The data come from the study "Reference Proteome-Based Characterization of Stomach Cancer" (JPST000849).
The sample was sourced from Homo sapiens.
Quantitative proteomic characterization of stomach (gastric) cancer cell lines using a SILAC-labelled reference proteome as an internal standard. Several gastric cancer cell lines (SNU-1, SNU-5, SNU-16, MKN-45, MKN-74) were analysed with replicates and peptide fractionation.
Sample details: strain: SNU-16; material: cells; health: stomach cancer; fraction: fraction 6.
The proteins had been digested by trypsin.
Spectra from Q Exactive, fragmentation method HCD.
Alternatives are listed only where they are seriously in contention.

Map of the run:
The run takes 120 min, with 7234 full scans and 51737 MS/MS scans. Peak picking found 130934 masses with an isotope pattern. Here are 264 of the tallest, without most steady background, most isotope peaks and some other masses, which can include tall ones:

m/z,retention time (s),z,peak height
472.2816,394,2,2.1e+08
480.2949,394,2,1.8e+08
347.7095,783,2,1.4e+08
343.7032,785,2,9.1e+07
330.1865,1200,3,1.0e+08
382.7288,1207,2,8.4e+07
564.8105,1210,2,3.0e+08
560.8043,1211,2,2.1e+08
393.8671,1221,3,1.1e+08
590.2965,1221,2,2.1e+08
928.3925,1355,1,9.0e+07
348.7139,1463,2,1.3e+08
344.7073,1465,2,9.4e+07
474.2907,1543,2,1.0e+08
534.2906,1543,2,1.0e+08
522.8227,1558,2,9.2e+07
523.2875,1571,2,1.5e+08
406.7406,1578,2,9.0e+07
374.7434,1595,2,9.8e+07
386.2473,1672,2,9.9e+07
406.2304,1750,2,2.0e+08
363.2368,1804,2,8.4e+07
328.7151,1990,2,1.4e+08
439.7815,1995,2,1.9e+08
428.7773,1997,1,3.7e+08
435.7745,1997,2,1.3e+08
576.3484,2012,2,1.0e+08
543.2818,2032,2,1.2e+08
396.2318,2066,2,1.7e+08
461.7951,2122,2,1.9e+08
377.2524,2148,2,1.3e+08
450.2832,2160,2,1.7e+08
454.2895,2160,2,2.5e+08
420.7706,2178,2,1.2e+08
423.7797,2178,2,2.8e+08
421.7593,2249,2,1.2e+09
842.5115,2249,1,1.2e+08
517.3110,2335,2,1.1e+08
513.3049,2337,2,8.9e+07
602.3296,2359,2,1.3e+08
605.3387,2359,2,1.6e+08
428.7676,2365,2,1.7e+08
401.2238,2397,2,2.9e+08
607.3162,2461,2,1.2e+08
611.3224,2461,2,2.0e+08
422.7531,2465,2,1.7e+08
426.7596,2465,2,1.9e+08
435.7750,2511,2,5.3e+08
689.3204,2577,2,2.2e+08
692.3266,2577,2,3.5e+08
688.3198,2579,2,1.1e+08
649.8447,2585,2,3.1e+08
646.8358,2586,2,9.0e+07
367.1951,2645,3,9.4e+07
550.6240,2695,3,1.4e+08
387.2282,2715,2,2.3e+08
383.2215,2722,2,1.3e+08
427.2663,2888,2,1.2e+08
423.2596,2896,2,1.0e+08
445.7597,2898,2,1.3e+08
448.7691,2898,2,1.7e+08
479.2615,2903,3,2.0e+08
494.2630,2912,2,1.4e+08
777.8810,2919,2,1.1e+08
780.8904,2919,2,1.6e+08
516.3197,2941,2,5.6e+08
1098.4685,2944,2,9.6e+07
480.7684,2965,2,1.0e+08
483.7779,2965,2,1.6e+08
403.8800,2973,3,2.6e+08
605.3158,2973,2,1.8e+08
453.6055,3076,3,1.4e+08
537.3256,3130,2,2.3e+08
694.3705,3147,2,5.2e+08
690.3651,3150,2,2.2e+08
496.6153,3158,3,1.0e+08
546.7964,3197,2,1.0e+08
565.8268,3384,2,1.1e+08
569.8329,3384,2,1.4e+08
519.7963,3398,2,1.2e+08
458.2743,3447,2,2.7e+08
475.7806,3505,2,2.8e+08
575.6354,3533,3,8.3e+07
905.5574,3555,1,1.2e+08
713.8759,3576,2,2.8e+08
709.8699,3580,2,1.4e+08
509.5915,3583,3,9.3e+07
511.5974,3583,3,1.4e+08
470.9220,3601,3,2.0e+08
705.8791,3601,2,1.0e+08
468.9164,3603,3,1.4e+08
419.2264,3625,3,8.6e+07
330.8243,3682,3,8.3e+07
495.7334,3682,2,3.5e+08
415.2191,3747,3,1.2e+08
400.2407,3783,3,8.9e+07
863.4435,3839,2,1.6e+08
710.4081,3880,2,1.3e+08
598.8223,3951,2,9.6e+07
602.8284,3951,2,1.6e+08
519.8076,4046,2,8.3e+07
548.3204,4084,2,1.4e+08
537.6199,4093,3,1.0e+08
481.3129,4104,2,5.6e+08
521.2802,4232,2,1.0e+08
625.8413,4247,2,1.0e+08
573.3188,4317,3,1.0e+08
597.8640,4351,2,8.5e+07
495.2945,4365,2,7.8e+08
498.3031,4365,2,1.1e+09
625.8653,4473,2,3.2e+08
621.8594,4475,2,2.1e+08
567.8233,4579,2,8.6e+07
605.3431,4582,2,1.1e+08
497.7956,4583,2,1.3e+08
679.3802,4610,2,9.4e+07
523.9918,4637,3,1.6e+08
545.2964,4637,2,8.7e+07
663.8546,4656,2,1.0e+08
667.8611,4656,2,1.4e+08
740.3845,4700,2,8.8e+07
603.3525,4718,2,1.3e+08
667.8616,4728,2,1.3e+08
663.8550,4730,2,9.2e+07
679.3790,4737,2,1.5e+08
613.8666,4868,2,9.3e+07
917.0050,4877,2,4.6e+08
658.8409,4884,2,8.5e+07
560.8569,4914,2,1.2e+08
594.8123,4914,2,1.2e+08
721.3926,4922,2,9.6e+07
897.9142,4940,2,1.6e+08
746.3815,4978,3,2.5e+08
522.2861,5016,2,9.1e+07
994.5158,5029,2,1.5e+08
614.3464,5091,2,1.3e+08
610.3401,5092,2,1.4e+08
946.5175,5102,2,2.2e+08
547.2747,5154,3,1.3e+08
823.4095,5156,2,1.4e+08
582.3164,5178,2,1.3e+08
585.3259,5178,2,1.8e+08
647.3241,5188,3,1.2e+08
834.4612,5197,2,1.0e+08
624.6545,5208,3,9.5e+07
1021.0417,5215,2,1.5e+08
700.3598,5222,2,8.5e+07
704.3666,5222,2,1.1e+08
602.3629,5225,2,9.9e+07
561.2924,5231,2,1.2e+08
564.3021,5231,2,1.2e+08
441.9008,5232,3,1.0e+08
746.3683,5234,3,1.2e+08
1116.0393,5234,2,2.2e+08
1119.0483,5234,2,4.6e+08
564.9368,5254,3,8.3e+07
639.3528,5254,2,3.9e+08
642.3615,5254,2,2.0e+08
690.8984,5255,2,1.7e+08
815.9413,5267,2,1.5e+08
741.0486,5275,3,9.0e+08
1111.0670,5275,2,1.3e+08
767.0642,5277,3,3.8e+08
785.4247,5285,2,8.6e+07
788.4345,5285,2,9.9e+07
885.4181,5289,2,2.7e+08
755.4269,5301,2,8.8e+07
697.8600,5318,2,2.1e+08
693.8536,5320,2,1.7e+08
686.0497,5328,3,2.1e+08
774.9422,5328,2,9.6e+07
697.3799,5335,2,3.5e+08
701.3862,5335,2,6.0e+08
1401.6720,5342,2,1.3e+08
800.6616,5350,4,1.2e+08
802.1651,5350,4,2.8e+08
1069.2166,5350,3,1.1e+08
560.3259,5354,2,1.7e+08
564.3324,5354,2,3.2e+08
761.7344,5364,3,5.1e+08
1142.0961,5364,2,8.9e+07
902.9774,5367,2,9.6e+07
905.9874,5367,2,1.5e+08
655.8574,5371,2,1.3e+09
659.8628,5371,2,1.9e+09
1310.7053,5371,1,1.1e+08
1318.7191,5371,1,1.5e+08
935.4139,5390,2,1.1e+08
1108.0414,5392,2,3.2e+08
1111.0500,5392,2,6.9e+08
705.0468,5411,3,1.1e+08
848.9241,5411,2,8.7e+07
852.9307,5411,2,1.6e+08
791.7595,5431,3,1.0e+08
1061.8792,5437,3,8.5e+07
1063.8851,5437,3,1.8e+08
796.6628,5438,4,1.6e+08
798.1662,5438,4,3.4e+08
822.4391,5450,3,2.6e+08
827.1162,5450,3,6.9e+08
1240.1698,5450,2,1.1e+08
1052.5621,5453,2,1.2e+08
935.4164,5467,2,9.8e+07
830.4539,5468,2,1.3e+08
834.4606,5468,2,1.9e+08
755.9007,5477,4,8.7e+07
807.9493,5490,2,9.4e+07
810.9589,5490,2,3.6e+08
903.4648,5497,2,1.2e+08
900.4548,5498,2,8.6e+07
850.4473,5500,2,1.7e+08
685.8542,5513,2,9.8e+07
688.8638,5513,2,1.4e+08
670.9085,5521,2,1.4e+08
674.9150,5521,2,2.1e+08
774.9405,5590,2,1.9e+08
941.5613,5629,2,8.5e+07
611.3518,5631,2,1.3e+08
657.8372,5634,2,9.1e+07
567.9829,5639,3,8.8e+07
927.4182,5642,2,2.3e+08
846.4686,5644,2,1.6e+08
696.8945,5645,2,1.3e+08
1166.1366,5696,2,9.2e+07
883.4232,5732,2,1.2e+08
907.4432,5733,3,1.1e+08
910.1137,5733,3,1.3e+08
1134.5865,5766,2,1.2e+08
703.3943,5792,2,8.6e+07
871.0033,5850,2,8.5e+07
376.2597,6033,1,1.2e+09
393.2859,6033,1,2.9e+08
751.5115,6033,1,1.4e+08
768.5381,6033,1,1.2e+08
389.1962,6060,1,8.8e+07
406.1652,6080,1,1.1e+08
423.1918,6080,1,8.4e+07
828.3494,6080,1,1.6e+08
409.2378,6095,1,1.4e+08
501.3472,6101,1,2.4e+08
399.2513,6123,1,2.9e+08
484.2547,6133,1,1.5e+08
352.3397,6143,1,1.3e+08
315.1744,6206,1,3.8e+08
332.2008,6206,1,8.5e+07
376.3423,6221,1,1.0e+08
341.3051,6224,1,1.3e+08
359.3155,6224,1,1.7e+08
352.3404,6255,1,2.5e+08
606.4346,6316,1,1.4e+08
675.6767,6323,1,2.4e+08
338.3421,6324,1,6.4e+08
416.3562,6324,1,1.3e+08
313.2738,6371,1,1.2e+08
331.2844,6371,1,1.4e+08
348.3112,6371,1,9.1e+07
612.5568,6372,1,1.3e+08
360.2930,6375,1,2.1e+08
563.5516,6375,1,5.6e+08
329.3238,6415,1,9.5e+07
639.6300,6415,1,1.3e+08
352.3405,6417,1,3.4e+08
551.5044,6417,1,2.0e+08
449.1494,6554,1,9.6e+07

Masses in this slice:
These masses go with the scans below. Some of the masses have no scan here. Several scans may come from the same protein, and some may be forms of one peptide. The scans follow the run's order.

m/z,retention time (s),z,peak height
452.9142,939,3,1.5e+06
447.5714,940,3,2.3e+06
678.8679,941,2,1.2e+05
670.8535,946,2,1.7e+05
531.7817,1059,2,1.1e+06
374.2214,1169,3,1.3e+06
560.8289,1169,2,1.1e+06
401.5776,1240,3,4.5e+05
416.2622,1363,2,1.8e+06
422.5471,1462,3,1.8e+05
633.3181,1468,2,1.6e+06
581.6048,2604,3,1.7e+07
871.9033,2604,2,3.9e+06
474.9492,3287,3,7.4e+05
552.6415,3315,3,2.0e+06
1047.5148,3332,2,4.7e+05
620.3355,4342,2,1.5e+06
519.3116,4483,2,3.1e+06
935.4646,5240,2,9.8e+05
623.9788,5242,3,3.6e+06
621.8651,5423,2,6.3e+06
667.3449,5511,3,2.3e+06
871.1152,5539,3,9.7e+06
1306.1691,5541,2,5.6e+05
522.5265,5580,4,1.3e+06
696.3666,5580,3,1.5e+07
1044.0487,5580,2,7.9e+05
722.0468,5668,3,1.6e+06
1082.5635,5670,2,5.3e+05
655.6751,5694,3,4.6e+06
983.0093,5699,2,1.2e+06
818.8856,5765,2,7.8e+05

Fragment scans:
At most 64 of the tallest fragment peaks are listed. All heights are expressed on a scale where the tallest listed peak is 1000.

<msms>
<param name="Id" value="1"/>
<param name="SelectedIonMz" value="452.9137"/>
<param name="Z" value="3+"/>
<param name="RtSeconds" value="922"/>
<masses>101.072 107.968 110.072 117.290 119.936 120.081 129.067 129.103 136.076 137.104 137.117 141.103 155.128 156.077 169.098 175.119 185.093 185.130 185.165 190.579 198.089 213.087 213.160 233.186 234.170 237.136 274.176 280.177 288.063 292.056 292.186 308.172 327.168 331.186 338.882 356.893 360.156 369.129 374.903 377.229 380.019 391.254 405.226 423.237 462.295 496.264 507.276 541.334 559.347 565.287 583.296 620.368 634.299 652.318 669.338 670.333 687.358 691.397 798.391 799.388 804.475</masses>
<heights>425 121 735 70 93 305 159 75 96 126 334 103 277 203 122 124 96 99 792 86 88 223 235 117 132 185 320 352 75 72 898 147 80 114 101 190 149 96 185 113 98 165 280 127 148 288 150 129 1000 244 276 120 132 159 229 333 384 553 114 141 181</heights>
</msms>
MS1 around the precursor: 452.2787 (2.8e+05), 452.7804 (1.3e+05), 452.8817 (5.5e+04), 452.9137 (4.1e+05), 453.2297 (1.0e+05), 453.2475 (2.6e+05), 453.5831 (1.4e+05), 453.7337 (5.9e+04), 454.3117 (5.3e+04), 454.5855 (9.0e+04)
Fragment ions: 155.13 [y1] | 292.19 [y2] | 391.25 [y3] | 462.30 [y4] | 559.35 [y5] | 280.18 [y5(2+)] | 234.17 [b2] | 496.26 [b4] | 583.30 [b5] | 670.33 [b6] | 798.39 [b7] | 137.12 [y1-H2O] | 274.18 [y2-H2O] | 331.19 [b3-H2O] | 565.29 [b5-H2O] | 652.32 [b6-H2O] | 141.10 [int PA-CO] | 169.10 [int PA] | 185.09 [int PD-CO] | 213.09 [int PD] | 237.14 [int VH] | 308.17 [int AVH] | 360.16 [int PDF] | 405.23 [int PAVH] | 101.07 [imm(Q)] | 110.07 [imm(H)] | 120.08 [imm(F)]
Proposed peptide: K(+8.01)PDFSSQPAVHK(+8.01)
Chance of being right: 99%
Source protein: Fibroblast growth factor receptor 2 (FGFR2, P21802)

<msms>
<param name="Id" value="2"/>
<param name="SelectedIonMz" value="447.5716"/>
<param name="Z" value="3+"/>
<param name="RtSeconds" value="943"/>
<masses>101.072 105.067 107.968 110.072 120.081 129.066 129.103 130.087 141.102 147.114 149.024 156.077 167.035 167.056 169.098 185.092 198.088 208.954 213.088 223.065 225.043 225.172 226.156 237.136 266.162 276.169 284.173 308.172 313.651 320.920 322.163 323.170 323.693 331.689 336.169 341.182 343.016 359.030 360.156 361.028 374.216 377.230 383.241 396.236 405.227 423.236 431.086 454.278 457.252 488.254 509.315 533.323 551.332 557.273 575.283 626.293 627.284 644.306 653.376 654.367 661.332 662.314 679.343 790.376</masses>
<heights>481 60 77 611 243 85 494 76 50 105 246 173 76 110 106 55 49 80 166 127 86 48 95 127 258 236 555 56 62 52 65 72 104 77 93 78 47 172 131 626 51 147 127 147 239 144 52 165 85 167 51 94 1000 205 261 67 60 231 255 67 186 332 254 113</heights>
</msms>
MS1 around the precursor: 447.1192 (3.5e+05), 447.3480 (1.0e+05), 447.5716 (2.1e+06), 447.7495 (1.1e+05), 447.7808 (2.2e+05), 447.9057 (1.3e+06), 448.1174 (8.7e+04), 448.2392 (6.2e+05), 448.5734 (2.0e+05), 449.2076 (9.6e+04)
Fragment ions: 147.11 [y1] | 284.17 [y2] | 383.24 [y3] | 454.28 [y4] | 551.33 [y5] | 276.17 [y5(2+)] | 226.16 [b2] | 341.18 [b3] | 488.25 [b4] | 575.28 [b5] | 662.31 [b6] | 790.38 [b7] | 129.10 [y1-H2O] | 130.09 [y1-NH3] | 266.16 [y2-H2O] | 331.69 [y6-NH3(2+)] | 105.07 [b2-NH3(2+)] | 323.17 [b3-H2O] | 557.27 [b5-H2O] | 644.31 [b6-H2O] | 141.10 [int PA-CO] | 169.10 [int PA] | 185.09 [int PD-CO] | 213.09 [int PD] | 237.14 [int VH] | 308.17 [int AVH] | 360.16 [int PDF] | 405.23 [int PAVH] | 101.07 [imm(Q)] | 110.07 [imm(H)] | 120.08 [imm(F)]
Proposed peptide: KPDFSSQPAVHK
Chance of being right: 99%
Source protein: Fibroblast growth factor receptor 2 (FGFR2, P21802)

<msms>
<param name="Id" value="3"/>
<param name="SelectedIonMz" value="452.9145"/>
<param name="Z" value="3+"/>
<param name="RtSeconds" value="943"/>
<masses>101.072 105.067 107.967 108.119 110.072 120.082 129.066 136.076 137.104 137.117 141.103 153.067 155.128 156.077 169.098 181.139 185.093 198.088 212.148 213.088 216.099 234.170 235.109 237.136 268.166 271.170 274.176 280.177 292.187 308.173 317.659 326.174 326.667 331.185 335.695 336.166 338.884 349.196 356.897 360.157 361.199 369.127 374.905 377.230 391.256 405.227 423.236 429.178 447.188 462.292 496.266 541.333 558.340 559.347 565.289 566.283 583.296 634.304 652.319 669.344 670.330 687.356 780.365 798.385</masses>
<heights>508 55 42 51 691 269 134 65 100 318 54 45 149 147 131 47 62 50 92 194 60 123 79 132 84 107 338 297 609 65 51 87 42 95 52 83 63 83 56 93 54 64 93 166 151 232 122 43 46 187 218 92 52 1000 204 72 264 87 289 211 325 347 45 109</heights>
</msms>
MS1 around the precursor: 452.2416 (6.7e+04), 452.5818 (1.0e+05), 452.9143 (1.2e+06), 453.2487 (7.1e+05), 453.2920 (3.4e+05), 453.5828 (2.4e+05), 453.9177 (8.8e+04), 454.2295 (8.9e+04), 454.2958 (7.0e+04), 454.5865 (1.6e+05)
Same precursor as scan 1 and at about the same time. Recurring here: that scan's b6, b7, y1, y2, y3, y4, y5 and y5(2+).
Fragment ions: 155.13 [y1] | 292.19 [y2] | 391.26 [y3] | 462.29 [y4] | 559.35 [y5] | 280.18 [y5(2+)] | 234.17 [b2] | 349.20 [b3] | 496.27 [b4] | 583.30 [b5] | 670.33 [b6] | 798.39 [b7] | 137.12 [y1-H2O] | 274.18 [y2-H2O] | 335.70 [y6-NH3(2+)] | 331.19 [b3-H2O] | 565.29 [b5-H2O] | 652.32 [b6-H2O] | 326.67 [b6-H2O(2+)] | 141.10 [int PA-CO] | 169.10 [int PA] | 185.09 [int PD-CO] | 198.09 [int SQ-H2O] | 213.09 [int PD] | 216.10 [int SQ] | 235.11 [int FS] | 237.14 [int VH] | 268.17 [int PAV] | 308.17 [int AVH] | 360.16 [int PDF] | 405.23 [int PAVH] | 447.19 [int PDFS] | 101.07 [imm(Q)] | 110.07 [imm(H)] | 120.08 [imm(F)]
Proposed peptide: K(+8.01)PDFSSQPAVHK(+8.01)
Chance of being right: 99%
Source protein: Fibroblast growth factor receptor 2 (FGFR2, P21802)

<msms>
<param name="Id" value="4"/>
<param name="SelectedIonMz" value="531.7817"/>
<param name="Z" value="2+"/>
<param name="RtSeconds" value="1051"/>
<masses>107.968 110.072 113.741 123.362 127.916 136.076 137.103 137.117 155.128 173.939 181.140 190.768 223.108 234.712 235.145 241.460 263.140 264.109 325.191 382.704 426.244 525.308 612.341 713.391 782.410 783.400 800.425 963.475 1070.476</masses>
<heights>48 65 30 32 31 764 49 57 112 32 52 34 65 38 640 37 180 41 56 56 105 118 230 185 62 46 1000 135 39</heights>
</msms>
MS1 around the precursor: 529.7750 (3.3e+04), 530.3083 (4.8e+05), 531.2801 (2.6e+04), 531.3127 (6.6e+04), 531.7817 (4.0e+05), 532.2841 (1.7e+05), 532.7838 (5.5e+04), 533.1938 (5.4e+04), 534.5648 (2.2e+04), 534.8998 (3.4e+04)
Fragment ions: 181.14 [y1] | 325.19 [y3] | 426.24 [y4] | 525.31 [y5] | 612.34 [y6] | 713.39 [y7] | 800.43 [y8] | 963.48 [y9] | 263.14 [b2] | 782.41 [y8-H2O] | 783.40 [y8-NH3] | 235.15 [a2] | 136.08 [imm(Y)]
Proposed peptide: VYSTSVTGSR(+6.02)
Chance of being right: 99%
Source protein: SH3 domain-binding glutamic acid-rich-like protein 3 (SH3BGRL3, Q9H299)

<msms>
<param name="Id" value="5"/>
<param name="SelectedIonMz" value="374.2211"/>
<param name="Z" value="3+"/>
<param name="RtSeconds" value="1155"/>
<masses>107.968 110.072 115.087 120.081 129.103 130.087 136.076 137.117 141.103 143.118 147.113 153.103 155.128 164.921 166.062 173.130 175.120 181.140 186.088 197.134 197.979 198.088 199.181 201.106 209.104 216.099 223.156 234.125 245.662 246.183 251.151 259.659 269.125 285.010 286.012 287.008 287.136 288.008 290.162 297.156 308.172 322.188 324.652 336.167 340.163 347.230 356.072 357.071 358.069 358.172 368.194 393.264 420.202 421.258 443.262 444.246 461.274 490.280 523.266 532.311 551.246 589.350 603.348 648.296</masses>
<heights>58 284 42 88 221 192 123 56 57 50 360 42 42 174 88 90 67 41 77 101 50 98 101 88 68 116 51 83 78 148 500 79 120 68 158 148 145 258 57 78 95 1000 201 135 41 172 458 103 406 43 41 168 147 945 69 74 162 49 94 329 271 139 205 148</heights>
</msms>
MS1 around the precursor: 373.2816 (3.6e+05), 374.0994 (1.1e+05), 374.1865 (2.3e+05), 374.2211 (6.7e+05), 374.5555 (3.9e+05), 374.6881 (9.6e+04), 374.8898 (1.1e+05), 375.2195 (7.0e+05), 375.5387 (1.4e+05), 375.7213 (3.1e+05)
Fragment ions: 147.11 [y1] | 246.18 [y2] | 347.23 [y3] | 461.27 [y4] | 532.31 [y5] | 603.35 [y6] | 251.15 [b2] | 322.19 [b3] | 421.26 [b4] | 259.66 [b5(2+)] | 589.35 [b6] | 129.10 [y1-H2O] | 130.09 [y1-NH3] | 443.26 [y4-H2O] | 444.25 [y4-NH3] | 223.16 [a2] | 393.26 [a4] | 186.09 [int AN] | 198.09 [int NT-H2O] | 209.10 [int HA] | 216.10 [int NT] | 269.13 [int ANT-H2O] | 287.14 [int ANT] | 308.17 [int HAV] | 358.17 [int AANT] | 110.07 [imm(H)]
Proposed peptide: LHAVPAANTVK
Chance of being right: 99%
Source protein: Fibroblast growth factor receptor 2 (FGFR2, P21802)

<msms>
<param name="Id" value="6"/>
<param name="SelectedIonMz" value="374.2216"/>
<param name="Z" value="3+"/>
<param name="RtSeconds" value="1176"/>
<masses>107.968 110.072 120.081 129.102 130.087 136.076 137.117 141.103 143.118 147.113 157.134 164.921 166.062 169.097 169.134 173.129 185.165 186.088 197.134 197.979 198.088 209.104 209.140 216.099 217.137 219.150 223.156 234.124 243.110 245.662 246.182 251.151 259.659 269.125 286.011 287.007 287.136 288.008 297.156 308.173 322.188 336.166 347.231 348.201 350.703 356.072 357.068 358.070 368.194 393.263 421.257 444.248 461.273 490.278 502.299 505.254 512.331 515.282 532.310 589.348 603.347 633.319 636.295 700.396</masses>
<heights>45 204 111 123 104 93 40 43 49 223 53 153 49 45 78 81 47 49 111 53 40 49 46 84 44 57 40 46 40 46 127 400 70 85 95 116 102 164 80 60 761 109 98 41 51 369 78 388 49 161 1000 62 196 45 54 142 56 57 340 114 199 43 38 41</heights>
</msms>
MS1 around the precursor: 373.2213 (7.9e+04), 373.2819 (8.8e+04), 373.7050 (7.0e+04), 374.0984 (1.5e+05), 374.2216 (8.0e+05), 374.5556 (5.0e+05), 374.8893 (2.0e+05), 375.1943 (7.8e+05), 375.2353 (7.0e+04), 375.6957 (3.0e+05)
The same precursor as scan 5 and at about the same time. Recurring here: that scan's b5(2+), b6, y1, y2, y3, y4, y5 and y6.
Fragment ions: 147.11 [y1] | 246.18 [y2] | 347.23 [y3] | 461.27 [y4] | 532.31 [y5] | 603.35 [y6] | 700.40 [y7] | 350.70 [y7(2+)] | 251.15 [b2] | 322.19 [b3] | 421.26 [b4] | 259.66 [b5(2+)] | 589.35 [b6] | 129.10 [y1-H2O] | 130.09 [y1-NH3] | 444.25 [y4-NH3] | 515.28 [y5-NH3] | 223.16 [a2] | 393.26 [a4] | 141.10 [int PA-CO] | 169.10 [int PA] | 186.09 [int AN] | 198.09 [int NT-H2O] | 209.10 [int HA] | 216.10 [int NT] | 269.13 [int ANT-H2O] | 287.14 [int ANT] | 308.17 [int HAV] | 110.07 [imm(H)]
Proposed peptide: LHAVPAANTVK
Chance of being right: 99%
Source protein: Fibroblast growth factor receptor 2 (FGFR2, P21802)

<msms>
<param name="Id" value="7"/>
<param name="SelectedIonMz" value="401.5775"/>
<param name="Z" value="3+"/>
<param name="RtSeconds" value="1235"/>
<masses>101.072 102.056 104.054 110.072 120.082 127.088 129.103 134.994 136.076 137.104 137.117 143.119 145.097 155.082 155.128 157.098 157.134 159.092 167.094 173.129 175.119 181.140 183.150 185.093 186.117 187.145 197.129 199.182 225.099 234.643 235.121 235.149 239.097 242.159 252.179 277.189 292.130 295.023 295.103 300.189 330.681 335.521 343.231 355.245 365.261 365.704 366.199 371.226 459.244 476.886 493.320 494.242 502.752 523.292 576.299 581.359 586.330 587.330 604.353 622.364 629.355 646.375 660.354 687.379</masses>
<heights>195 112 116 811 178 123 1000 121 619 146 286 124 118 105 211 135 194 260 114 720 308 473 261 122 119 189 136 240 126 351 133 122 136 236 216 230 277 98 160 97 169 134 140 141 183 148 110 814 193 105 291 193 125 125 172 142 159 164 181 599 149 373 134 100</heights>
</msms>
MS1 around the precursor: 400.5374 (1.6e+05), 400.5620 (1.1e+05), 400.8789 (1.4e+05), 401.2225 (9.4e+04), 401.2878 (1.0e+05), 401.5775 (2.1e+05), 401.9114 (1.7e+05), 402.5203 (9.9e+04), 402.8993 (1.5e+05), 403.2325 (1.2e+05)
Fragment ions: 181.14 [y1] | 252.18 [y2] | 365.26 [y3] | 493.32 [y4] | 622.36 [y5] | 300.19 [b2] | 371.23 [b3] | 186.12 [b3(2+)] | 234.64 [b4(2+)] | 581.36 [b5] | 235.15 [y2-NH3] | 604.35 [y5-H2O] | 343.23 [a3] | 101.07 [imm(Q)] | 102.06 [imm(E)] | 110.07 [imm(H)]
Proposed peptide: R(+6.02)HAPIEQLAR(+6.02)
Chance of being right: 99%
Source protein: Protein numb homolog (NUMB, P49757)

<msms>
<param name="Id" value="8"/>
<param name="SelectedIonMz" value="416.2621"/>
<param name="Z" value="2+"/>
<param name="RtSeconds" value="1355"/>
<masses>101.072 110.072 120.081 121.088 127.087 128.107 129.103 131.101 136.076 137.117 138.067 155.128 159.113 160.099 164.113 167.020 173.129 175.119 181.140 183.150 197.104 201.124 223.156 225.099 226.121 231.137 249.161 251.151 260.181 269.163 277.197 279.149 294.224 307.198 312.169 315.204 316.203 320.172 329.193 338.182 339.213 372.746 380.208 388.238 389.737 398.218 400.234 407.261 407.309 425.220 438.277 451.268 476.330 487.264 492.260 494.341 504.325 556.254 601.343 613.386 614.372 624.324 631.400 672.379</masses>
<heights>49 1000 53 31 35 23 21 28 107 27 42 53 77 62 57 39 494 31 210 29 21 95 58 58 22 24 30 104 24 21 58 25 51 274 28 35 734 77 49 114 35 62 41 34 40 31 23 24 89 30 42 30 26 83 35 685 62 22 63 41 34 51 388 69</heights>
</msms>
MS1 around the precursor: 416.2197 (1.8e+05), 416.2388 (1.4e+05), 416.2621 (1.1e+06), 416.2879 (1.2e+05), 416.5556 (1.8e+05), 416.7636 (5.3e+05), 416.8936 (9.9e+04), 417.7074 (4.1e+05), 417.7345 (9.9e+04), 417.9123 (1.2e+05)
Fragment ions: 181.14 [y1] | 294.22 [y2] | 407.31 [y3] | 494.34 [y4] | 631.40 [y5] | 316.20 [y5(2+)] | 372.75 [y6(2+)] | 201.12 [b2] | 338.18 [b3] | 425.22 [b4] | 164.11 [y1-NH3] | 277.20 [y2-NH3] | 476.33 [y4-H2O] | 613.39 [y5-H2O] | 614.37 [y5-NH3] | 307.20 [y5-H2O(2+)] | 320.17 [b3-H2O] | 173.13 [a2] | 407.26 [prec-H2O(2+)] | 197.10 [int HS-CO] | 223.16 [int LH-CO] | 225.10 [int HS] | 251.15 [int LH] | 451.27 [int LHSI] | 110.07 [imm(H)]
Proposed peptide: SLHSIIR(+6.02)
Chance of being right: 99%
Source protein: Tubulin--tyrosine ligase-like protein 12 (TTLL12, Q14166)

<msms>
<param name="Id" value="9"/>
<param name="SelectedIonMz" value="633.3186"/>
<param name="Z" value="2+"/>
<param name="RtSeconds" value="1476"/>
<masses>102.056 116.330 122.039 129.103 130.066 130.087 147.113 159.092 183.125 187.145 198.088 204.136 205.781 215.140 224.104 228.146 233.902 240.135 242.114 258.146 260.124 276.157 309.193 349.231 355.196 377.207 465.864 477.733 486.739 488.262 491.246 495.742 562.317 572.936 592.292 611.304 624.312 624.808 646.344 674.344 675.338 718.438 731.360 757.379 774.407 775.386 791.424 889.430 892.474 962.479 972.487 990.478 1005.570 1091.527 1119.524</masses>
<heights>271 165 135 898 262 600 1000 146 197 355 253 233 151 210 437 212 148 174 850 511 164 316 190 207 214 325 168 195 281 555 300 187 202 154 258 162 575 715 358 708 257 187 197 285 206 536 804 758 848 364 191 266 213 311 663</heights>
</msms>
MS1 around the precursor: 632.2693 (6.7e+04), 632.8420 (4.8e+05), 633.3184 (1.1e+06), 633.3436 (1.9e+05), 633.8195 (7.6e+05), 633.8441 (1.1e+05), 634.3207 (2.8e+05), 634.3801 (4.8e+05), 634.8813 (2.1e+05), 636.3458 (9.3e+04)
Fragment ions: 147.11 [y1] | 276.16 [y2] | 377.21 [y3] | 491.25 [y4] | 592.29 [y5] | 228.15 [b2] | 488.26 [b4] | 674.34 [b5] | 775.39 [b6] | 889.43 [b7] | 990.48 [b8] | 495.74 [b8(2+)] | 1119.52 [b9] | 129.10 [y1-H2O] | 130.09 [y1-NH3] | 258.15 [y2-H2O] | 1091.53 [y9-H2O] | 757.38 [b6-H2O] | 972.49 [b8-H2O] | 486.74 [b8-H2O(2+)] | 646.34 [a5] | 962.48 [a8] | 624.31 [prec-H2O(2+)] | 624.81 [prec-NH3(2+)] | 102.06 [imm(E)] | 159.09 [imm(W)]
Proposed peptide: RAPYWTNTEK
Chance of being right: 99%
Source protein: Fibroblast growth factor receptor 2 (FGFR2, P21802)

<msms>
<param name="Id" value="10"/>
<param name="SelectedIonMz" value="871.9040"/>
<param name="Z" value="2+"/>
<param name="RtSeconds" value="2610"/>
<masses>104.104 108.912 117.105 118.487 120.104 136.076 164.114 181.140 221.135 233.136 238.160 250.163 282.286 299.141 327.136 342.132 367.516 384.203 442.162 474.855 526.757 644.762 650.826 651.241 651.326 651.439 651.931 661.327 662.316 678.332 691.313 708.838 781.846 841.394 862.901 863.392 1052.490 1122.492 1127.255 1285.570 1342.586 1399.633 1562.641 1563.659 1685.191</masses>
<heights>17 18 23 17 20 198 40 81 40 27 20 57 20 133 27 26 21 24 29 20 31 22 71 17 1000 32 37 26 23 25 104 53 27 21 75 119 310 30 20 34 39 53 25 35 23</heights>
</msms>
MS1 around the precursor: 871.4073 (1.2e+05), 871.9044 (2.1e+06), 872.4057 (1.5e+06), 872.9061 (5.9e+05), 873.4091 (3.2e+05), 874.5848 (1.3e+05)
Fragment ions: 181.14 [y1] | 238.16 [y2] | 678.33 [y6] | 841.39 [y7] | 1052.49 [y10] | 526.76 [y10(2+)] | 651.33 [y12(2+)] | 708.84 [y13(2+)] | 327.14 [b2] | 442.16 [b3] | 691.31 [b5] | 1122.49 [b10] | 1285.57 [b11] | 1342.59 [b12] | 1562.64 [b14] | 781.85 [b14(2+)] | 164.11 [y1-NH3] | 221.14 [y2-NH3] | 384.20 [y3-NH3] | 1399.63 [y13-NH3] | 299.14 [a2] | 862.90 [prec-H2O(2+)] | 863.39 [prec-NH3(2+)] | 250.16 [int SR(+6.02)] | 136.08 [imm(Y)]
Proposed peptide: YYDSR(+6.02)PGGYGYGYGR(+6.02)
Chance of being right: 99%
Source protein: RNA-binding protein 3 (RBM3, P98179)

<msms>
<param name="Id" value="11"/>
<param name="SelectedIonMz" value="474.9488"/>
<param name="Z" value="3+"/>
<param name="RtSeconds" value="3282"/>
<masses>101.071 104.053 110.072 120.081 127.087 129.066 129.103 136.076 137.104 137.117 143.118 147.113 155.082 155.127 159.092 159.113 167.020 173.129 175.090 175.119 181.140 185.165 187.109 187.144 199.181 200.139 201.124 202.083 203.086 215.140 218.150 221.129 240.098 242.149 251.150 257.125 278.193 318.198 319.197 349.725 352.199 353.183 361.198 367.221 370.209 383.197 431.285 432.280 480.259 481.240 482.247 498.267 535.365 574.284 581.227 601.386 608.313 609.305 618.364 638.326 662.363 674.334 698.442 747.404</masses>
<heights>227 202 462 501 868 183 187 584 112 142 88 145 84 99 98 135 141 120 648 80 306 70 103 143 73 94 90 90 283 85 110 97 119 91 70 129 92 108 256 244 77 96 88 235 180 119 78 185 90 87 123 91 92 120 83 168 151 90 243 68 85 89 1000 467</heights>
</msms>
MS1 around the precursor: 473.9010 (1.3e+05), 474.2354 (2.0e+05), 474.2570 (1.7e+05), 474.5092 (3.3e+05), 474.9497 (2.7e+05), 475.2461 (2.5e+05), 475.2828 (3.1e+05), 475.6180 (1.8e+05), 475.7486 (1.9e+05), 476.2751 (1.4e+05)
Fragment ions: 181.14 [y1] | 318.20 [y2] | 431.29 [y3] | 601.39 [y5] | 698.44 [y6] | 349.73 [y6(2+)] | 257.13 [b2] | 370.21 [b3] | 498.27 [b4] | 240.10 [b2-NH3] | 352.20 [b3-H2O] | 353.18 [b3-NH3] | 480.26 [b4-H2O] | 481.24 [b4-NH3] | 608.31 [b5-H2O] | 609.31 [b5-NH3] | 101.07 [a1] | 110.07 [imm(H)]
Proposed peptide: QQLQQVPGLLHR(+6.02)
Chance of being right: 99%
Source protein: Tubulin--tyrosine ligase-like protein 12 (TTLL12, Q14166)

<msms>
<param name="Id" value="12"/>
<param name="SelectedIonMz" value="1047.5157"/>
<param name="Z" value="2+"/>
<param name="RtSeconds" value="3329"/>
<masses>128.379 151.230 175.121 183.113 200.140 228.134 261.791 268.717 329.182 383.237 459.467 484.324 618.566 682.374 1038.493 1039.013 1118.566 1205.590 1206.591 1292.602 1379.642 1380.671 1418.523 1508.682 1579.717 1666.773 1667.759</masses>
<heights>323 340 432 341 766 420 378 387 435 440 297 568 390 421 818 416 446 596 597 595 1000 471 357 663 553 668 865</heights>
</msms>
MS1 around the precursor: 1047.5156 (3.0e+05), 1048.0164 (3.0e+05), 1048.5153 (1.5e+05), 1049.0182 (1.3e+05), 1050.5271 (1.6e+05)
Fragment ions: 175.12 [y1] | 484.32 [y4] | 1118.57 [y10] | 1205.59 [y11] | 1292.60 [y12] | 1379.64 [y13] | 1508.68 [y14] | 1579.72 [y15] | 1666.77 [y16] | 228.13 [b2] | 329.18 [b3] | 200.14 [a2] | 1038.49 [prec-H2O(2+)] | 1039.01 [prec-NH3(2+)] | 1206.59 [y11 13C]
Proposed peptide: QVTVSAESSSSMNSNTPLVR
Chance of being right: 99%
Source protein: Fibroblast growth factor receptor 2 (FGFR2, P21802)

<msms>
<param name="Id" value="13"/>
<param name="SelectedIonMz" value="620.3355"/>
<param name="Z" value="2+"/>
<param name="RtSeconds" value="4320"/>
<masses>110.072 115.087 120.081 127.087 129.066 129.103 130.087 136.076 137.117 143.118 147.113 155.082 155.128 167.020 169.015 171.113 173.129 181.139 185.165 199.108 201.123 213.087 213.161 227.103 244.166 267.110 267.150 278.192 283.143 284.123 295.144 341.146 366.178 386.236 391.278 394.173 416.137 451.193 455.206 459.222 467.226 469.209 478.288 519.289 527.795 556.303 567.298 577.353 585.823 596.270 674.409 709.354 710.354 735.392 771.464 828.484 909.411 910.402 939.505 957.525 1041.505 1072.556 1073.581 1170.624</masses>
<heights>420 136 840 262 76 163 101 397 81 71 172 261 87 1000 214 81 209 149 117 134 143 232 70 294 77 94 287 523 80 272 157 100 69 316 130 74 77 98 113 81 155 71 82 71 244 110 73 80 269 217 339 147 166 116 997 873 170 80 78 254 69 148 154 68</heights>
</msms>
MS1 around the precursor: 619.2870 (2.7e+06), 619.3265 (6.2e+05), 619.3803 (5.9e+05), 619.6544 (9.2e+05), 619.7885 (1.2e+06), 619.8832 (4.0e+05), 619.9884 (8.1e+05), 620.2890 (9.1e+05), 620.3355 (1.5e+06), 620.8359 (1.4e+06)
Fragment ions: 181.14 [y1] | 278.19 [y2] | 391.28 [y3] | 577.35 [y4] | 674.41 [y5] | 771.46 [y6] | 386.24 [y6(2+)] | 828.48 [y7] | 957.53 [y8] | 527.80 [y9(2+)] | 556.30 [y10(2+)] | 129.07 [b2] | 283.14 [b4] | 469.21 [b6] | 394.17 [b5-H2O] | 451.19 [b6-H2O] | 284.12 [int GPE] | 341.15 [int GGPE]
Proposed peptide: AGGPEGPPWLPR(+6.02)
Chance of being right: 99%
Source protein: Tubulin--tyrosine ligase-like protein 12 (TTLL12, Q14166)

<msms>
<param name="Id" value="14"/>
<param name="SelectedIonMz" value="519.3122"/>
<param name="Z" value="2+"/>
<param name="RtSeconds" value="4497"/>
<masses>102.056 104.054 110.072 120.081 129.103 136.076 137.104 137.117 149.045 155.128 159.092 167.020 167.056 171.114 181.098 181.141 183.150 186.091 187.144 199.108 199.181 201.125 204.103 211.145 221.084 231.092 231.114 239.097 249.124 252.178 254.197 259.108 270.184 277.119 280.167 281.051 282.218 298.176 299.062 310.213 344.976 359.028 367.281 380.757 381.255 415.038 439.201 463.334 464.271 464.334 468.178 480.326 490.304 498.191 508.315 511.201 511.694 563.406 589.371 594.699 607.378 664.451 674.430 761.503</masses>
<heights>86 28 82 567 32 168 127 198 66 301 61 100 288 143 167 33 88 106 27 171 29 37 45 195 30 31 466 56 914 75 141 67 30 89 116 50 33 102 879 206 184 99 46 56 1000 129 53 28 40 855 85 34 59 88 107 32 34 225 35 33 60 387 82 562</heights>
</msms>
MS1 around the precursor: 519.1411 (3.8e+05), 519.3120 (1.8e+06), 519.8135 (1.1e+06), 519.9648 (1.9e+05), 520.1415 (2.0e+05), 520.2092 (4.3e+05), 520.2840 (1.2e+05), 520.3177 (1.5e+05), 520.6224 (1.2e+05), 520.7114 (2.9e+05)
Fragment ions: 155.13 [y1] | 254.20 [y2] | 367.28 [y3] | 464.33 [y4] | 563.41 [y5] | 664.45 [y6] | 761.50 [y7] | 381.26 [y7(2+)] | 277.12 [b2] | 137.12 [y1-H2O] | 259.11 [b2-H2O] | 102.06 [a1] | 249.12 [a2] | 171.11 [int PT-CO] | 181.10 [int PT-H2O] | 183.15 [int PL-CO] | 199.11 [int PT] | 201.13 [int TV] | 211.15 [int PL] | 280.17 [int PTV-H2O] | 298.18 [int PTV] | 310.21 [int VPL] | 508.32 [int PTVPL] | 120.08 [imm(F)]
Proposed peptide: EFPTVPLVK(+8.01)
Chance of being right: 99%
Source protein: UTP--glucose-1-phosphate uridylyltransferase (UGP2, Q16851)

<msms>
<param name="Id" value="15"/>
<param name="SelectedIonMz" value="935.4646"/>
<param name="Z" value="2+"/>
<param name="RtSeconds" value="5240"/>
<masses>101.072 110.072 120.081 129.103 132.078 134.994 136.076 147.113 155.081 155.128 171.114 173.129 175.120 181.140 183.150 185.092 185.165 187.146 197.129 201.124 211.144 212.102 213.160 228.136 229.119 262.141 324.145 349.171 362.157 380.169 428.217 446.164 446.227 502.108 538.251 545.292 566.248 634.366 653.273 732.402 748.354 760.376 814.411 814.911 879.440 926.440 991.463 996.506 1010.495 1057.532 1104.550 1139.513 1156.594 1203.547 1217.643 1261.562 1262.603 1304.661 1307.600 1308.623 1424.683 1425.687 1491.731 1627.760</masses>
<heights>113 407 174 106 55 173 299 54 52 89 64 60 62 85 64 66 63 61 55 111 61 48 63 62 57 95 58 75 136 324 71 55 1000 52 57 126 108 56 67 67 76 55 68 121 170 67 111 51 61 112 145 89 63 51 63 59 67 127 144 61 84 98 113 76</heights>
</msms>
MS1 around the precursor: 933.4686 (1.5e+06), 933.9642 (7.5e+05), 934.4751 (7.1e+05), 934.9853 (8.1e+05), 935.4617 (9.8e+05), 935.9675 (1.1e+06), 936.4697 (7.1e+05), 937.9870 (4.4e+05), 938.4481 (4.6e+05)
Fragment ions: 147.11 [y1] | 262.14 [y2] | 349.17 [y3] | 446.23 [y4] | 545.29 [y5] | 991.46 [y9] | 1104.55 [y10] | 1217.64 [y11] | 1304.66 [y12] | 814.41 [y14(2+)] | 380.17 [b3] | 566.25 [b4] | 653.27 [b5] | 879.44 [b7] | 1010.50 [b8] | 1139.51 [b9] | 1424.68 [b12] | 129.10 [y1-H2O] | 428.22 [y4-H2O] | 362.16 [b3-H2O] | 748.35 [b6-H2O] | 1307.60 [b11-H2O] | 1308.62 [b11-NH3] | 538.25 [a4] | 926.44 [prec-H2O(2+)] | 173.13 [int SL-CO] | 185.09 [int PS] | 197.13 [int VP] | 201.12 [int SL] | 324.15 [int HW] | 101.07 [imm(Q)] | 110.07 [imm(H)] | 814.91 [y14(2+) 13C] | 1425.69 [b12 13C]
Proposed peptide: NQHWSLIMESVVPSDK
Chance of being right: 99%
Source protein: Fibroblast growth factor receptor 2 (FGFR2, P21802)

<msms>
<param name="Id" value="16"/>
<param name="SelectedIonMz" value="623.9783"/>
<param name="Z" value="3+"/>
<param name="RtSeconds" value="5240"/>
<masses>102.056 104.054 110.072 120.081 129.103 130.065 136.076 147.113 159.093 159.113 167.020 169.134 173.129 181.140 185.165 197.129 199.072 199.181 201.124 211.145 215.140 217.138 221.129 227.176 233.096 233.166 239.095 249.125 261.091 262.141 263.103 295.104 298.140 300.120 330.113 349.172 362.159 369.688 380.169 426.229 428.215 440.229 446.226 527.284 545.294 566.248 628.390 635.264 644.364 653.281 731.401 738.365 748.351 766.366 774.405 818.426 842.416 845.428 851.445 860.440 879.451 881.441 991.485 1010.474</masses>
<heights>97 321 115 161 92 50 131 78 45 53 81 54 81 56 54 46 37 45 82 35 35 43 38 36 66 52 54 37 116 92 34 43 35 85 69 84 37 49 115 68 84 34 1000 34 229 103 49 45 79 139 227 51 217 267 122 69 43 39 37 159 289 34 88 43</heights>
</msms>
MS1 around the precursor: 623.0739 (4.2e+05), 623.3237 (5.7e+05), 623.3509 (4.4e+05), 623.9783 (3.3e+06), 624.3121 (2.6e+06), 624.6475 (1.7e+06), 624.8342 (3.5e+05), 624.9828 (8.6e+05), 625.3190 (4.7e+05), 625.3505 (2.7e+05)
The same neutral mass as scan 15, at another charge and at about the same time. The peaks in common include that scan's b5, b7, y1, y2, y3, y4, y5 and y9.
Fragment ions: 147.11 [y1] | 262.14 [y2] | 349.17 [y3] | 446.23 [y4] | 545.29 [y5] | 644.36 [y6] | 731.40 [y7] | 860.44 [y8] | 991.49 [y9] | 380.17 [b3] | 566.25 [b4] | 653.28 [b5] | 766.37 [b6] | 879.45 [b7] | 440.23 [b7(2+)] | 129.10 [y1-H2O] | 428.22 [y4-H2O] | 527.28 [y5-H2O] | 362.16 [b3-H2O] | 635.26 [b5-H2O] | 748.35 [b6-H2O] | 169.13 [int VP-CO] | 173.13 [int SL-CO] | 197.13 [int VP] | 199.18 [int LI-CO] | 201.12 [int SL] | 227.18 [int LI] | 233.10 [int ME-CO] | 261.09 [int ME] | 300.12 [int PSD] | 102.06 [imm(E)] | 104.05 [imm(M)] | 110.07 [imm(H)] | 159.09 [imm(W)]
Proposed peptide: NQHWSLIMESVVPSDK
Chance of being right: 99%
Source protein: Fibroblast growth factor receptor 2 (FGFR2, P21802)

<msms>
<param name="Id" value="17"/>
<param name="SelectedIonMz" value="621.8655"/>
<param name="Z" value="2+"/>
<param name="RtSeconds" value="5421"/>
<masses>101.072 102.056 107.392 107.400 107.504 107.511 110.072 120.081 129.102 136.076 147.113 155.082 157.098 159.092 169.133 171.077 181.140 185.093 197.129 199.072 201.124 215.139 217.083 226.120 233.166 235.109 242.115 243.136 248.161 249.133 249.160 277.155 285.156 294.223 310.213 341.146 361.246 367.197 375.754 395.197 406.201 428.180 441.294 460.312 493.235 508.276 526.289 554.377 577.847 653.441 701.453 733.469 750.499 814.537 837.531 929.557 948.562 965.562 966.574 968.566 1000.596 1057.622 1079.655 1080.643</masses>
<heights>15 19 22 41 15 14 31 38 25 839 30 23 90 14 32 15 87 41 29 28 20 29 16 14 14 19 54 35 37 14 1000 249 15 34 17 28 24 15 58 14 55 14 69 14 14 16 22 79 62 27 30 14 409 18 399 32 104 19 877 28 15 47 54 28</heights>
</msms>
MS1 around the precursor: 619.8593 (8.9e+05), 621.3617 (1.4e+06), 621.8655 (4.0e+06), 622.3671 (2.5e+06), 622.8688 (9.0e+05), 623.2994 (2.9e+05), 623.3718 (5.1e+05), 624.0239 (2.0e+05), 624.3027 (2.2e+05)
Fragment ions: 181.14 [y1] | 294.22 [y2] | 441.29 [y3] | 554.38 [y4] | 653.44 [y5] | 750.50 [y6] | 375.75 [y6(2+)] | 837.53 [y7] | 966.57 [y8] | 1079.66 [y9] | 277.16 [b2] | 406.20 [b3] | 493.24 [b4] | 733.47 [y6-NH3] | 948.56 [y8-H2O] | 249.16 [a2] | 157.10 [int SP-CO] | 169.13 [int PV-CO] | 185.09 [int SP] | 197.13 [int PV] | 199.07 [int ES-H2O] | 215.14 [int IE-CO] | 217.08 [int ES] | 243.14 [int IE] | 310.21 [int PVL] | 102.06 [imm(E)] | 120.08 [imm(F)] | 136.08 [imm(Y)]
Proposed peptide: YIESPVLFLR(+6.02)
Chance of being right: 99%
Source protein: Tubulin--tyrosine ligase-like protein 12 (TTLL12, Q14166)

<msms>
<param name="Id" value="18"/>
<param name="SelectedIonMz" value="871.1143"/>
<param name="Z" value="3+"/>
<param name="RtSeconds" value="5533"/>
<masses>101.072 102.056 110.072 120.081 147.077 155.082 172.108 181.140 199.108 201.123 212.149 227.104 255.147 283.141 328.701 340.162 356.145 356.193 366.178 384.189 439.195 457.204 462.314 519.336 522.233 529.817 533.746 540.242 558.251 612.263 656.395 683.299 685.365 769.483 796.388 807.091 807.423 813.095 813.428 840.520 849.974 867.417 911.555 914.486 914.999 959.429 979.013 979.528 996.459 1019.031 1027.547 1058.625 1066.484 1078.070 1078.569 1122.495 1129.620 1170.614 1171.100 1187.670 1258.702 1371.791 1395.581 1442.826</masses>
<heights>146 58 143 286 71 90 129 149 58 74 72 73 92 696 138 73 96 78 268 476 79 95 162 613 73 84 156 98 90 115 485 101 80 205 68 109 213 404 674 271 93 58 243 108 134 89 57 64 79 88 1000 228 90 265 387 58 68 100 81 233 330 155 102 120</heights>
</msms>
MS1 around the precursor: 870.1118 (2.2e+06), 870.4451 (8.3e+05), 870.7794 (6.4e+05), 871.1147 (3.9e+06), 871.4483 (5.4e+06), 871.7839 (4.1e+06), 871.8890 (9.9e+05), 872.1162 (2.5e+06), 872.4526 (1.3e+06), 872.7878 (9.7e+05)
Fragment ions: 181.14 [y1] | 462.31 [y4] | 519.34 [y5] | 656.40 [y6] | 328.70 [y6(2+)] | 769.48 [y7] | 840.52 [y8] | 911.56 [y9] | 1058.63 [y10] | 529.82 [y10(2+)] | 1187.67 [y11] | 1258.70 [y12] | 1371.79 [y13] | 1442.83 [y14] | 849.97 [y17(2+)] | 914.49 [y18(2+)] | 979.01 [y19(2+)] | 1027.55 [y20(2+)] | 1078.07 [y21(2+)] | 1170.61 [y23(2+)] | 813.10 [y24(3+)] | 457.20 [b5] | 558.25 [b6] | 1019.03 [y20-NH3(2+)] | 439.20 [b5-H2O] | 540.24 [b6-H2O] | 147.08 [a2] | 155.08 [int PG] | 199.11 [int TP] | 227.10 [int PE] | 283.14 [int PGQ] | 356.15 [int PEE] | 384.19 [int PGQT] | 612.26 [int PEEGAQ] | 101.07 [imm(Q)] | 102.06 [imm(E)] | 110.07 [imm(H)] | 120.08 [imm(F)] | 813.43 [y24(3+) 13C] | 1078.57 [y21(2+) 13C]
Proposed peptide: SSPGQTPEEGAQALAEFAALHGPALR(+6.02)
Chance of being right: 99%
Source protein: Tubulin--tyrosine ligase-like protein 12 (TTLL12, Q14166)

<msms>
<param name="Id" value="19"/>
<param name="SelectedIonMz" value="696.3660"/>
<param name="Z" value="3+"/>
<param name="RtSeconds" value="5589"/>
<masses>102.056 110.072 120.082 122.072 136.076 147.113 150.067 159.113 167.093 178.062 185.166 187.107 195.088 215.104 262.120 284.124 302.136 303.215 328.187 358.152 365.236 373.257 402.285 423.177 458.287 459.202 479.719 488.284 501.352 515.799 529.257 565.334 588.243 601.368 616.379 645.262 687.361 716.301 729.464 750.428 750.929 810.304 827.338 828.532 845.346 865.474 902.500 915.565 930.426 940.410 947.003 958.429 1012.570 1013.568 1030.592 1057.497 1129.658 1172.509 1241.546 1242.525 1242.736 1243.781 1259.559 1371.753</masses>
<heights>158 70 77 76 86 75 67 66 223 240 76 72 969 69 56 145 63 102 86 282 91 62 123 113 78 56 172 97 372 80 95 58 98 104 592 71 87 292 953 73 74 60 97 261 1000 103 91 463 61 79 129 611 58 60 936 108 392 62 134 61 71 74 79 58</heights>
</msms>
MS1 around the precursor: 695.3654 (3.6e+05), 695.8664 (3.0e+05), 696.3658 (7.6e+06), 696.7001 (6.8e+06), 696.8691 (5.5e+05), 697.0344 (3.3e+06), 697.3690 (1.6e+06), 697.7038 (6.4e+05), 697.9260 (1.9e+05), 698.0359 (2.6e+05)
Fragment ions: 147.11 [y1] | 303.22 [y2] | 402.29 [y3] | 501.35 [y4] | 616.38 [y5] | 729.46 [y6] | 365.24 [y6(2+)] | 828.53 [y7] | 915.57 [y8] | 458.29 [y8(2+)] | 1030.59 [y9] | 515.80 [y9(2+)] | 1129.66 [y10] | 565.33 [y10(2+)] | 1242.74 [y11] | 750.43 [y14(2+)] | 865.47 [y16(2+)] | 947.00 [y17(2+)] | 195.09 [b2] | 358.15 [b3] | 459.20 [b4] | 588.24 [b5] | 645.26 [b6] | 716.30 [b7] | 845.35 [b8] | 423.18 [b8(2+)] | 958.43 [b9] | 479.72 [b9(2+)] | 1057.50 [b10] | 529.26 [b10(2+)] | 1259.56 [b12] | 1013.57 [y9-NH3] | 827.34 [b8-H2O] | 940.41 [b9-H2O] | 1241.55 [b12-H2O] | 167.09 [a2] | 159.11 [int SV-CO] | 187.11 [int SV] | 215.10 [int VD] | 284.12 [int VDS-H2O] | 302.14 [int VDS] | 328.19 [int LVD] | 102.06 [imm(E)] | 110.07 [imm(H)] | 136.08 [imm(Y)] | 750.93 [y14(2+) 13C]
Proposed peptide: GHYTEGAELVDSVLDVVRK
Chance of being right: 99%
Source protein: Tubulin beta-4B chain (TUBB4B, P68371) (or a close relative)

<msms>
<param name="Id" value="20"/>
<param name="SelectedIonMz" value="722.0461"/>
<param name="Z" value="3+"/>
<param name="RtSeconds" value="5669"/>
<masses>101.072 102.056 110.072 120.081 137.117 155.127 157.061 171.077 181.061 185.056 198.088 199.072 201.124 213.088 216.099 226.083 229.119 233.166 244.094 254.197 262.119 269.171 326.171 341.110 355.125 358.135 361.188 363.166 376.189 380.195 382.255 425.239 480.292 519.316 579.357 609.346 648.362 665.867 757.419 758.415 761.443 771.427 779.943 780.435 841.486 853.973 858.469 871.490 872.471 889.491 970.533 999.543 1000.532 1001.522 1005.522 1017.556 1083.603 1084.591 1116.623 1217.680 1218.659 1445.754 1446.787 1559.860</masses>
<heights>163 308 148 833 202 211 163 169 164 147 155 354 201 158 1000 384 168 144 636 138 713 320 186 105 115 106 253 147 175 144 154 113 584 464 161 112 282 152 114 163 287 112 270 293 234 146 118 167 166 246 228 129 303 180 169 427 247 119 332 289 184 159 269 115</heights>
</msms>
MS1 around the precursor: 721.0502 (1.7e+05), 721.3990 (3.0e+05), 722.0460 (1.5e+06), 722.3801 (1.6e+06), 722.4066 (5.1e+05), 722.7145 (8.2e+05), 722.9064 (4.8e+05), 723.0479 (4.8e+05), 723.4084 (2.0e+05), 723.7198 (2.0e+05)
Fragment ions: 155.13 [y1] | 269.17 [y2] | 382.26 [y3] | 519.32 [y4] | 648.36 [y5] | 761.44 [y6] | 889.49 [y7] | 1017.56 [y8] | 1116.62 [y9] | 1217.68 [y10] | 609.35 [y10(2+)] | 779.94 [y13(2+)] | 244.09 [b2] | 358.14 [b3] | 137.12 [y1-H2O] | 871.49 [y7-H2O] | 872.47 [y7-NH3] | 999.54 [y8-H2O] | 1000.53 [y8-NH3] | 771.43 [y13-NH3(2+)] | 226.08 [b2-H2O] | 341.11 [b3-NH3] | 216.10 [a2] | 201.12 [int TV] | 229.12 [int LD] | 363.17 [int NTF] | 376.19 [int FLD] | 380.20 [int IEH] | 101.07 [imm(Q)] | 102.06 [imm(E)] | 110.07 [imm(H)] | 120.08 [imm(F)]
Proposed peptide: NENTFLDLTVQQIEHLNK(+8.01)
Chance of being right: 99%
Source protein: UTP--glucose-1-phosphate uridylyltransferase (UGP2, Q16851)

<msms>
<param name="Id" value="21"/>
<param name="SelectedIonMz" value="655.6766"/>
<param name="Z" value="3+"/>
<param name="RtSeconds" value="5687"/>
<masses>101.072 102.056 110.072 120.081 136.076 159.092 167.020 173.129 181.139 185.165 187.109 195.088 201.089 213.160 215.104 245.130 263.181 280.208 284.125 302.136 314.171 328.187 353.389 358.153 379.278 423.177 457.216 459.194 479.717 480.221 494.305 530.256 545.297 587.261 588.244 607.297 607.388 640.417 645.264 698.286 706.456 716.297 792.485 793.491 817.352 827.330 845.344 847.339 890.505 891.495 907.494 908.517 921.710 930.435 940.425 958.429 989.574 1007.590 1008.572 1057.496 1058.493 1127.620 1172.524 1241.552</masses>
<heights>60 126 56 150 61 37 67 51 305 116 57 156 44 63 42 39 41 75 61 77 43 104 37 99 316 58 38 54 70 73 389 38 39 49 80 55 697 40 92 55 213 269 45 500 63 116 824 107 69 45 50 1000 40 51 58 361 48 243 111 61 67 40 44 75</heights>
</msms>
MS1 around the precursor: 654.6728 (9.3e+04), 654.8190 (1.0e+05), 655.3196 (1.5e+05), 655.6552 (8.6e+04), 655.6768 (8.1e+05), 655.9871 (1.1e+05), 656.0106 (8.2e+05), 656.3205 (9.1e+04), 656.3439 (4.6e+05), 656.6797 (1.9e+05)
Compared with scan 19, this peptide measures about 122.07 Da lighter. The peaks in common include scan 19's b5, b6, b7, b8, b8(2+), b9, b9(2+) and b10. Shifted by that mass: that scan's y4 to 379.28 (y3 here), y5 to 494.31 (y4 here), y6 to 607.39 (y5 here), y7 to 706.46 (y6 here), y8 to 793.49 (y7 here).
Fragment ions: 181.14 [y1] | 280.21 [y2] | 379.28 [y3] | 494.31 [y4] | 607.39 [y5] | 706.46 [y6] | 793.49 [y7] | 908.52 [y8] | 1007.59 [y9] | 195.09 [b2] | 358.15 [b3] | 588.24 [b5] | 645.26 [b6] | 716.30 [b7] | 845.34 [b8] | 423.18 [b8(2+)] | 958.43 [b9] | 479.72 [b9(2+)] | 1057.50 [b10] | 1172.52 [b11] | 263.18 [y2-NH3] | 890.51 [y8-H2O] | 891.50 [y8-NH3] | 989.57 [y9-H2O] | 698.29 [b7-H2O] | 827.33 [b8-H2O] | 940.43 [b9-H2O] | 1241.55 [b12-H2O] | 817.35 [a8] | 930.44 [a9] | 185.17 [int LV-CO] | 187.11 [int SV] | 201.09 [int AE] | 213.16 [int LV] | 215.10 [int VD] | 284.13 [int VDS-H2O] | 302.14 [int VDS] | 314.17 [int AEL] | 328.19 [int LVD] | 102.06 [imm(E)] | 110.07 [imm(H)] | 136.08 [imm(Y)] | 480.22 [b9(2+) 13C] | 1058.49 [b10 13C]
Proposed peptide: GHYTEGAELVDSVLDVVR(+6.02)
Chance of being right: 99%
Source protein: Tubulin beta-4B chain (TUBB4B, P68371) (or a close relative)

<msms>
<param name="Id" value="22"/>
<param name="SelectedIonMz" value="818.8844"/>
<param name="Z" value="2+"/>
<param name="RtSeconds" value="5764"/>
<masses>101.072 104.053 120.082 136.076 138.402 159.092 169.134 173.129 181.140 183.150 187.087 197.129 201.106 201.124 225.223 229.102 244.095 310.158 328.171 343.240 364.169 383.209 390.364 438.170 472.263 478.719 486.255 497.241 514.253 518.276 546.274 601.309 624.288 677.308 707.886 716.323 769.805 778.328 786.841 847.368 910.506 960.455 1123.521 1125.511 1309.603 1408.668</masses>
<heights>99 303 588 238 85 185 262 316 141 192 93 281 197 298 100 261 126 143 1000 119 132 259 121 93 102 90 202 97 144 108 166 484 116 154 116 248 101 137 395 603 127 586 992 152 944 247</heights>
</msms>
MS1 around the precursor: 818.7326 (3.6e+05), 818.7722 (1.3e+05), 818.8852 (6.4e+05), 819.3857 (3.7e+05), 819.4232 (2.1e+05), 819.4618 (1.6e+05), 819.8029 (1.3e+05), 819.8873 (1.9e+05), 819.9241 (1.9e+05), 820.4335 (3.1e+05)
Fragment ions: 181.14 [y1] | 472.26 [y4] | 601.31 [y5] | 716.32 [y6] | 847.37 [y7] | 960.46 [y8] | 1123.52 [y9] | 1309.60 [y10] | 1408.67 [y11] | 229.10 [b2] | 328.17 [b3] | 514.25 [b4] | 677.31 [b5] | 310.16 [b3-H2O] | 201.11 [a2] | 486.26 [a4] | 169.13 [int PV-CO] | 197.13 [int PV] | 383.21 [int PVW] | 546.27 [int PVWY] | 104.05 [imm(M)] | 120.08 [imm(F)] | 136.08 [imm(Y)] | 159.09 [imm(W)]
Proposed peptide: MPVWYIMDEFGSR(+6.02)
Chance of being right: 99%
Source protein: Tubulin--tyrosine ligase-like protein 12 (TTLL12, Q14166)

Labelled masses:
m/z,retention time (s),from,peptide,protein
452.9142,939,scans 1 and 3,K(+8.01)PDFSSQPAVHK(+8.01),FGFR2
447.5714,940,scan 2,KPDFSSQPAVHK,FGFR2
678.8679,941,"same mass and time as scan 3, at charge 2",K(+8.01)PDFSSQPAVHK(+8.01),FGFR2
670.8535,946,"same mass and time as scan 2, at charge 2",KPDFSSQPAVHK,FGFR2
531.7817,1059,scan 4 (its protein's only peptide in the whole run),VYSTSVTGSR(+6.02),SH3BGRL3 (rests on one peptide)
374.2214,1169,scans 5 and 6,LHAVPAANTVK,FGFR2
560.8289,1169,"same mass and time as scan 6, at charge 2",LHAVPAANTVK,FGFR2
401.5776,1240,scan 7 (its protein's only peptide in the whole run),R(+6.02)HAPIEQLAR(+6.02),NUMB (rests on one peptide)
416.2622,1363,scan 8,SLHSIIR(+6.02),TTLL12
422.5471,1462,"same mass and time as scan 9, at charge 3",RAPYWTNTEK,FGFR2
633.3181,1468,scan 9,RAPYWTNTEK,FGFR2
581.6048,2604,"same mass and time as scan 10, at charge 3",YYDSR(+6.02)PGGYGYGYGR(+6.02),RBM3
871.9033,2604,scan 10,YYDSR(+6.02)PGGYGYGYGR(+6.02),RBM3
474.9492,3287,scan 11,QQLQQVPGLLHR(+6.02),TTLL12
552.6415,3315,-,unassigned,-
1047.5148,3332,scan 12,QVTVSAESSSSMNSNTPLVR,FGFR2
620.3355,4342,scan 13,AGGPEGPPWLPR(+6.02),TTLL12
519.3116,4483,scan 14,EFPTVPLVK(+8.01),UGP2
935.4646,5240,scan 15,NQHWSLIMESVVPSDK,FGFR2
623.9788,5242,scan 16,NQHWSLIMESVVPSDK,FGFR2
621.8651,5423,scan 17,YIESPVLFLR(+6.02),TTLL12
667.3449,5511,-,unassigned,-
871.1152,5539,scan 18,SSPGQTPEEGAQALAEFAALHGPALR(+6.02),TTLL12
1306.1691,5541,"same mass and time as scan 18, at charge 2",SSPGQTPEEGAQALAEFAALHGPALR(+6.02),TTLL12
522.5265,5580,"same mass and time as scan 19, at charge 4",GHYTEGAELVDSVLDVVRK,TUBB4B (or a close relative)
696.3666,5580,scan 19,GHYTEGAELVDSVLDVVRK,TUBB4B (or a close relative)
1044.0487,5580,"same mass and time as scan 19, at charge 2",GHYTEGAELVDSVLDVVRK,TUBB4B (or a close relative)
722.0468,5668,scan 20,NENTFLDLTVQQIEHLNK(+8.01),UGP2
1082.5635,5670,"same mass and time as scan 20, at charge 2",NENTFLDLTVQQIEHLNK(+8.01),UGP2
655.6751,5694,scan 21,GHYTEGAELVDSVLDVVR(+6.02),TUBB4B (or a close relative)
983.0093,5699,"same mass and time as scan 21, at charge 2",GHYTEGAELVDSVLDVVR(+6.02),TUBB4B (or a close relative)
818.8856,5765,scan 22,MPVWYIMDEFGSR(+6.02),TTLL12

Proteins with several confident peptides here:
- Scans 1, 2, 3, 5, 6, 9, 12, 15 and 16: 5 peptides of Fibroblast growth factor receptor 2 (FGFR2, P21802). These scans cover residues 152-161, 166-176, 211-226, 406-417 and 427-446 of its 821 residues.
- Scans 8, 11, 13, 17, 18 and 22: 6 peptides of Tubulin--tyrosine ligase-like protein 12 (TTLL12, Q14166). These scans cover residues 15-40, 133-144, 188-200, 378-389, 434-440 and 452-461 of its 644 residues.
- Scans 14 and 20: 2 peptides of UTP--glucose-1-phosphate uridylyltransferase (UGP2, Q16851). These scans cover residues 134-151 and 423-431 of its 508 residues.
- Scans 19 and 21: 2 peptides of Tubulin beta-4B chain (TUBB4B, P68371). These scans cover residues 104-122 of its 445 residues. Each could also come from a close relative.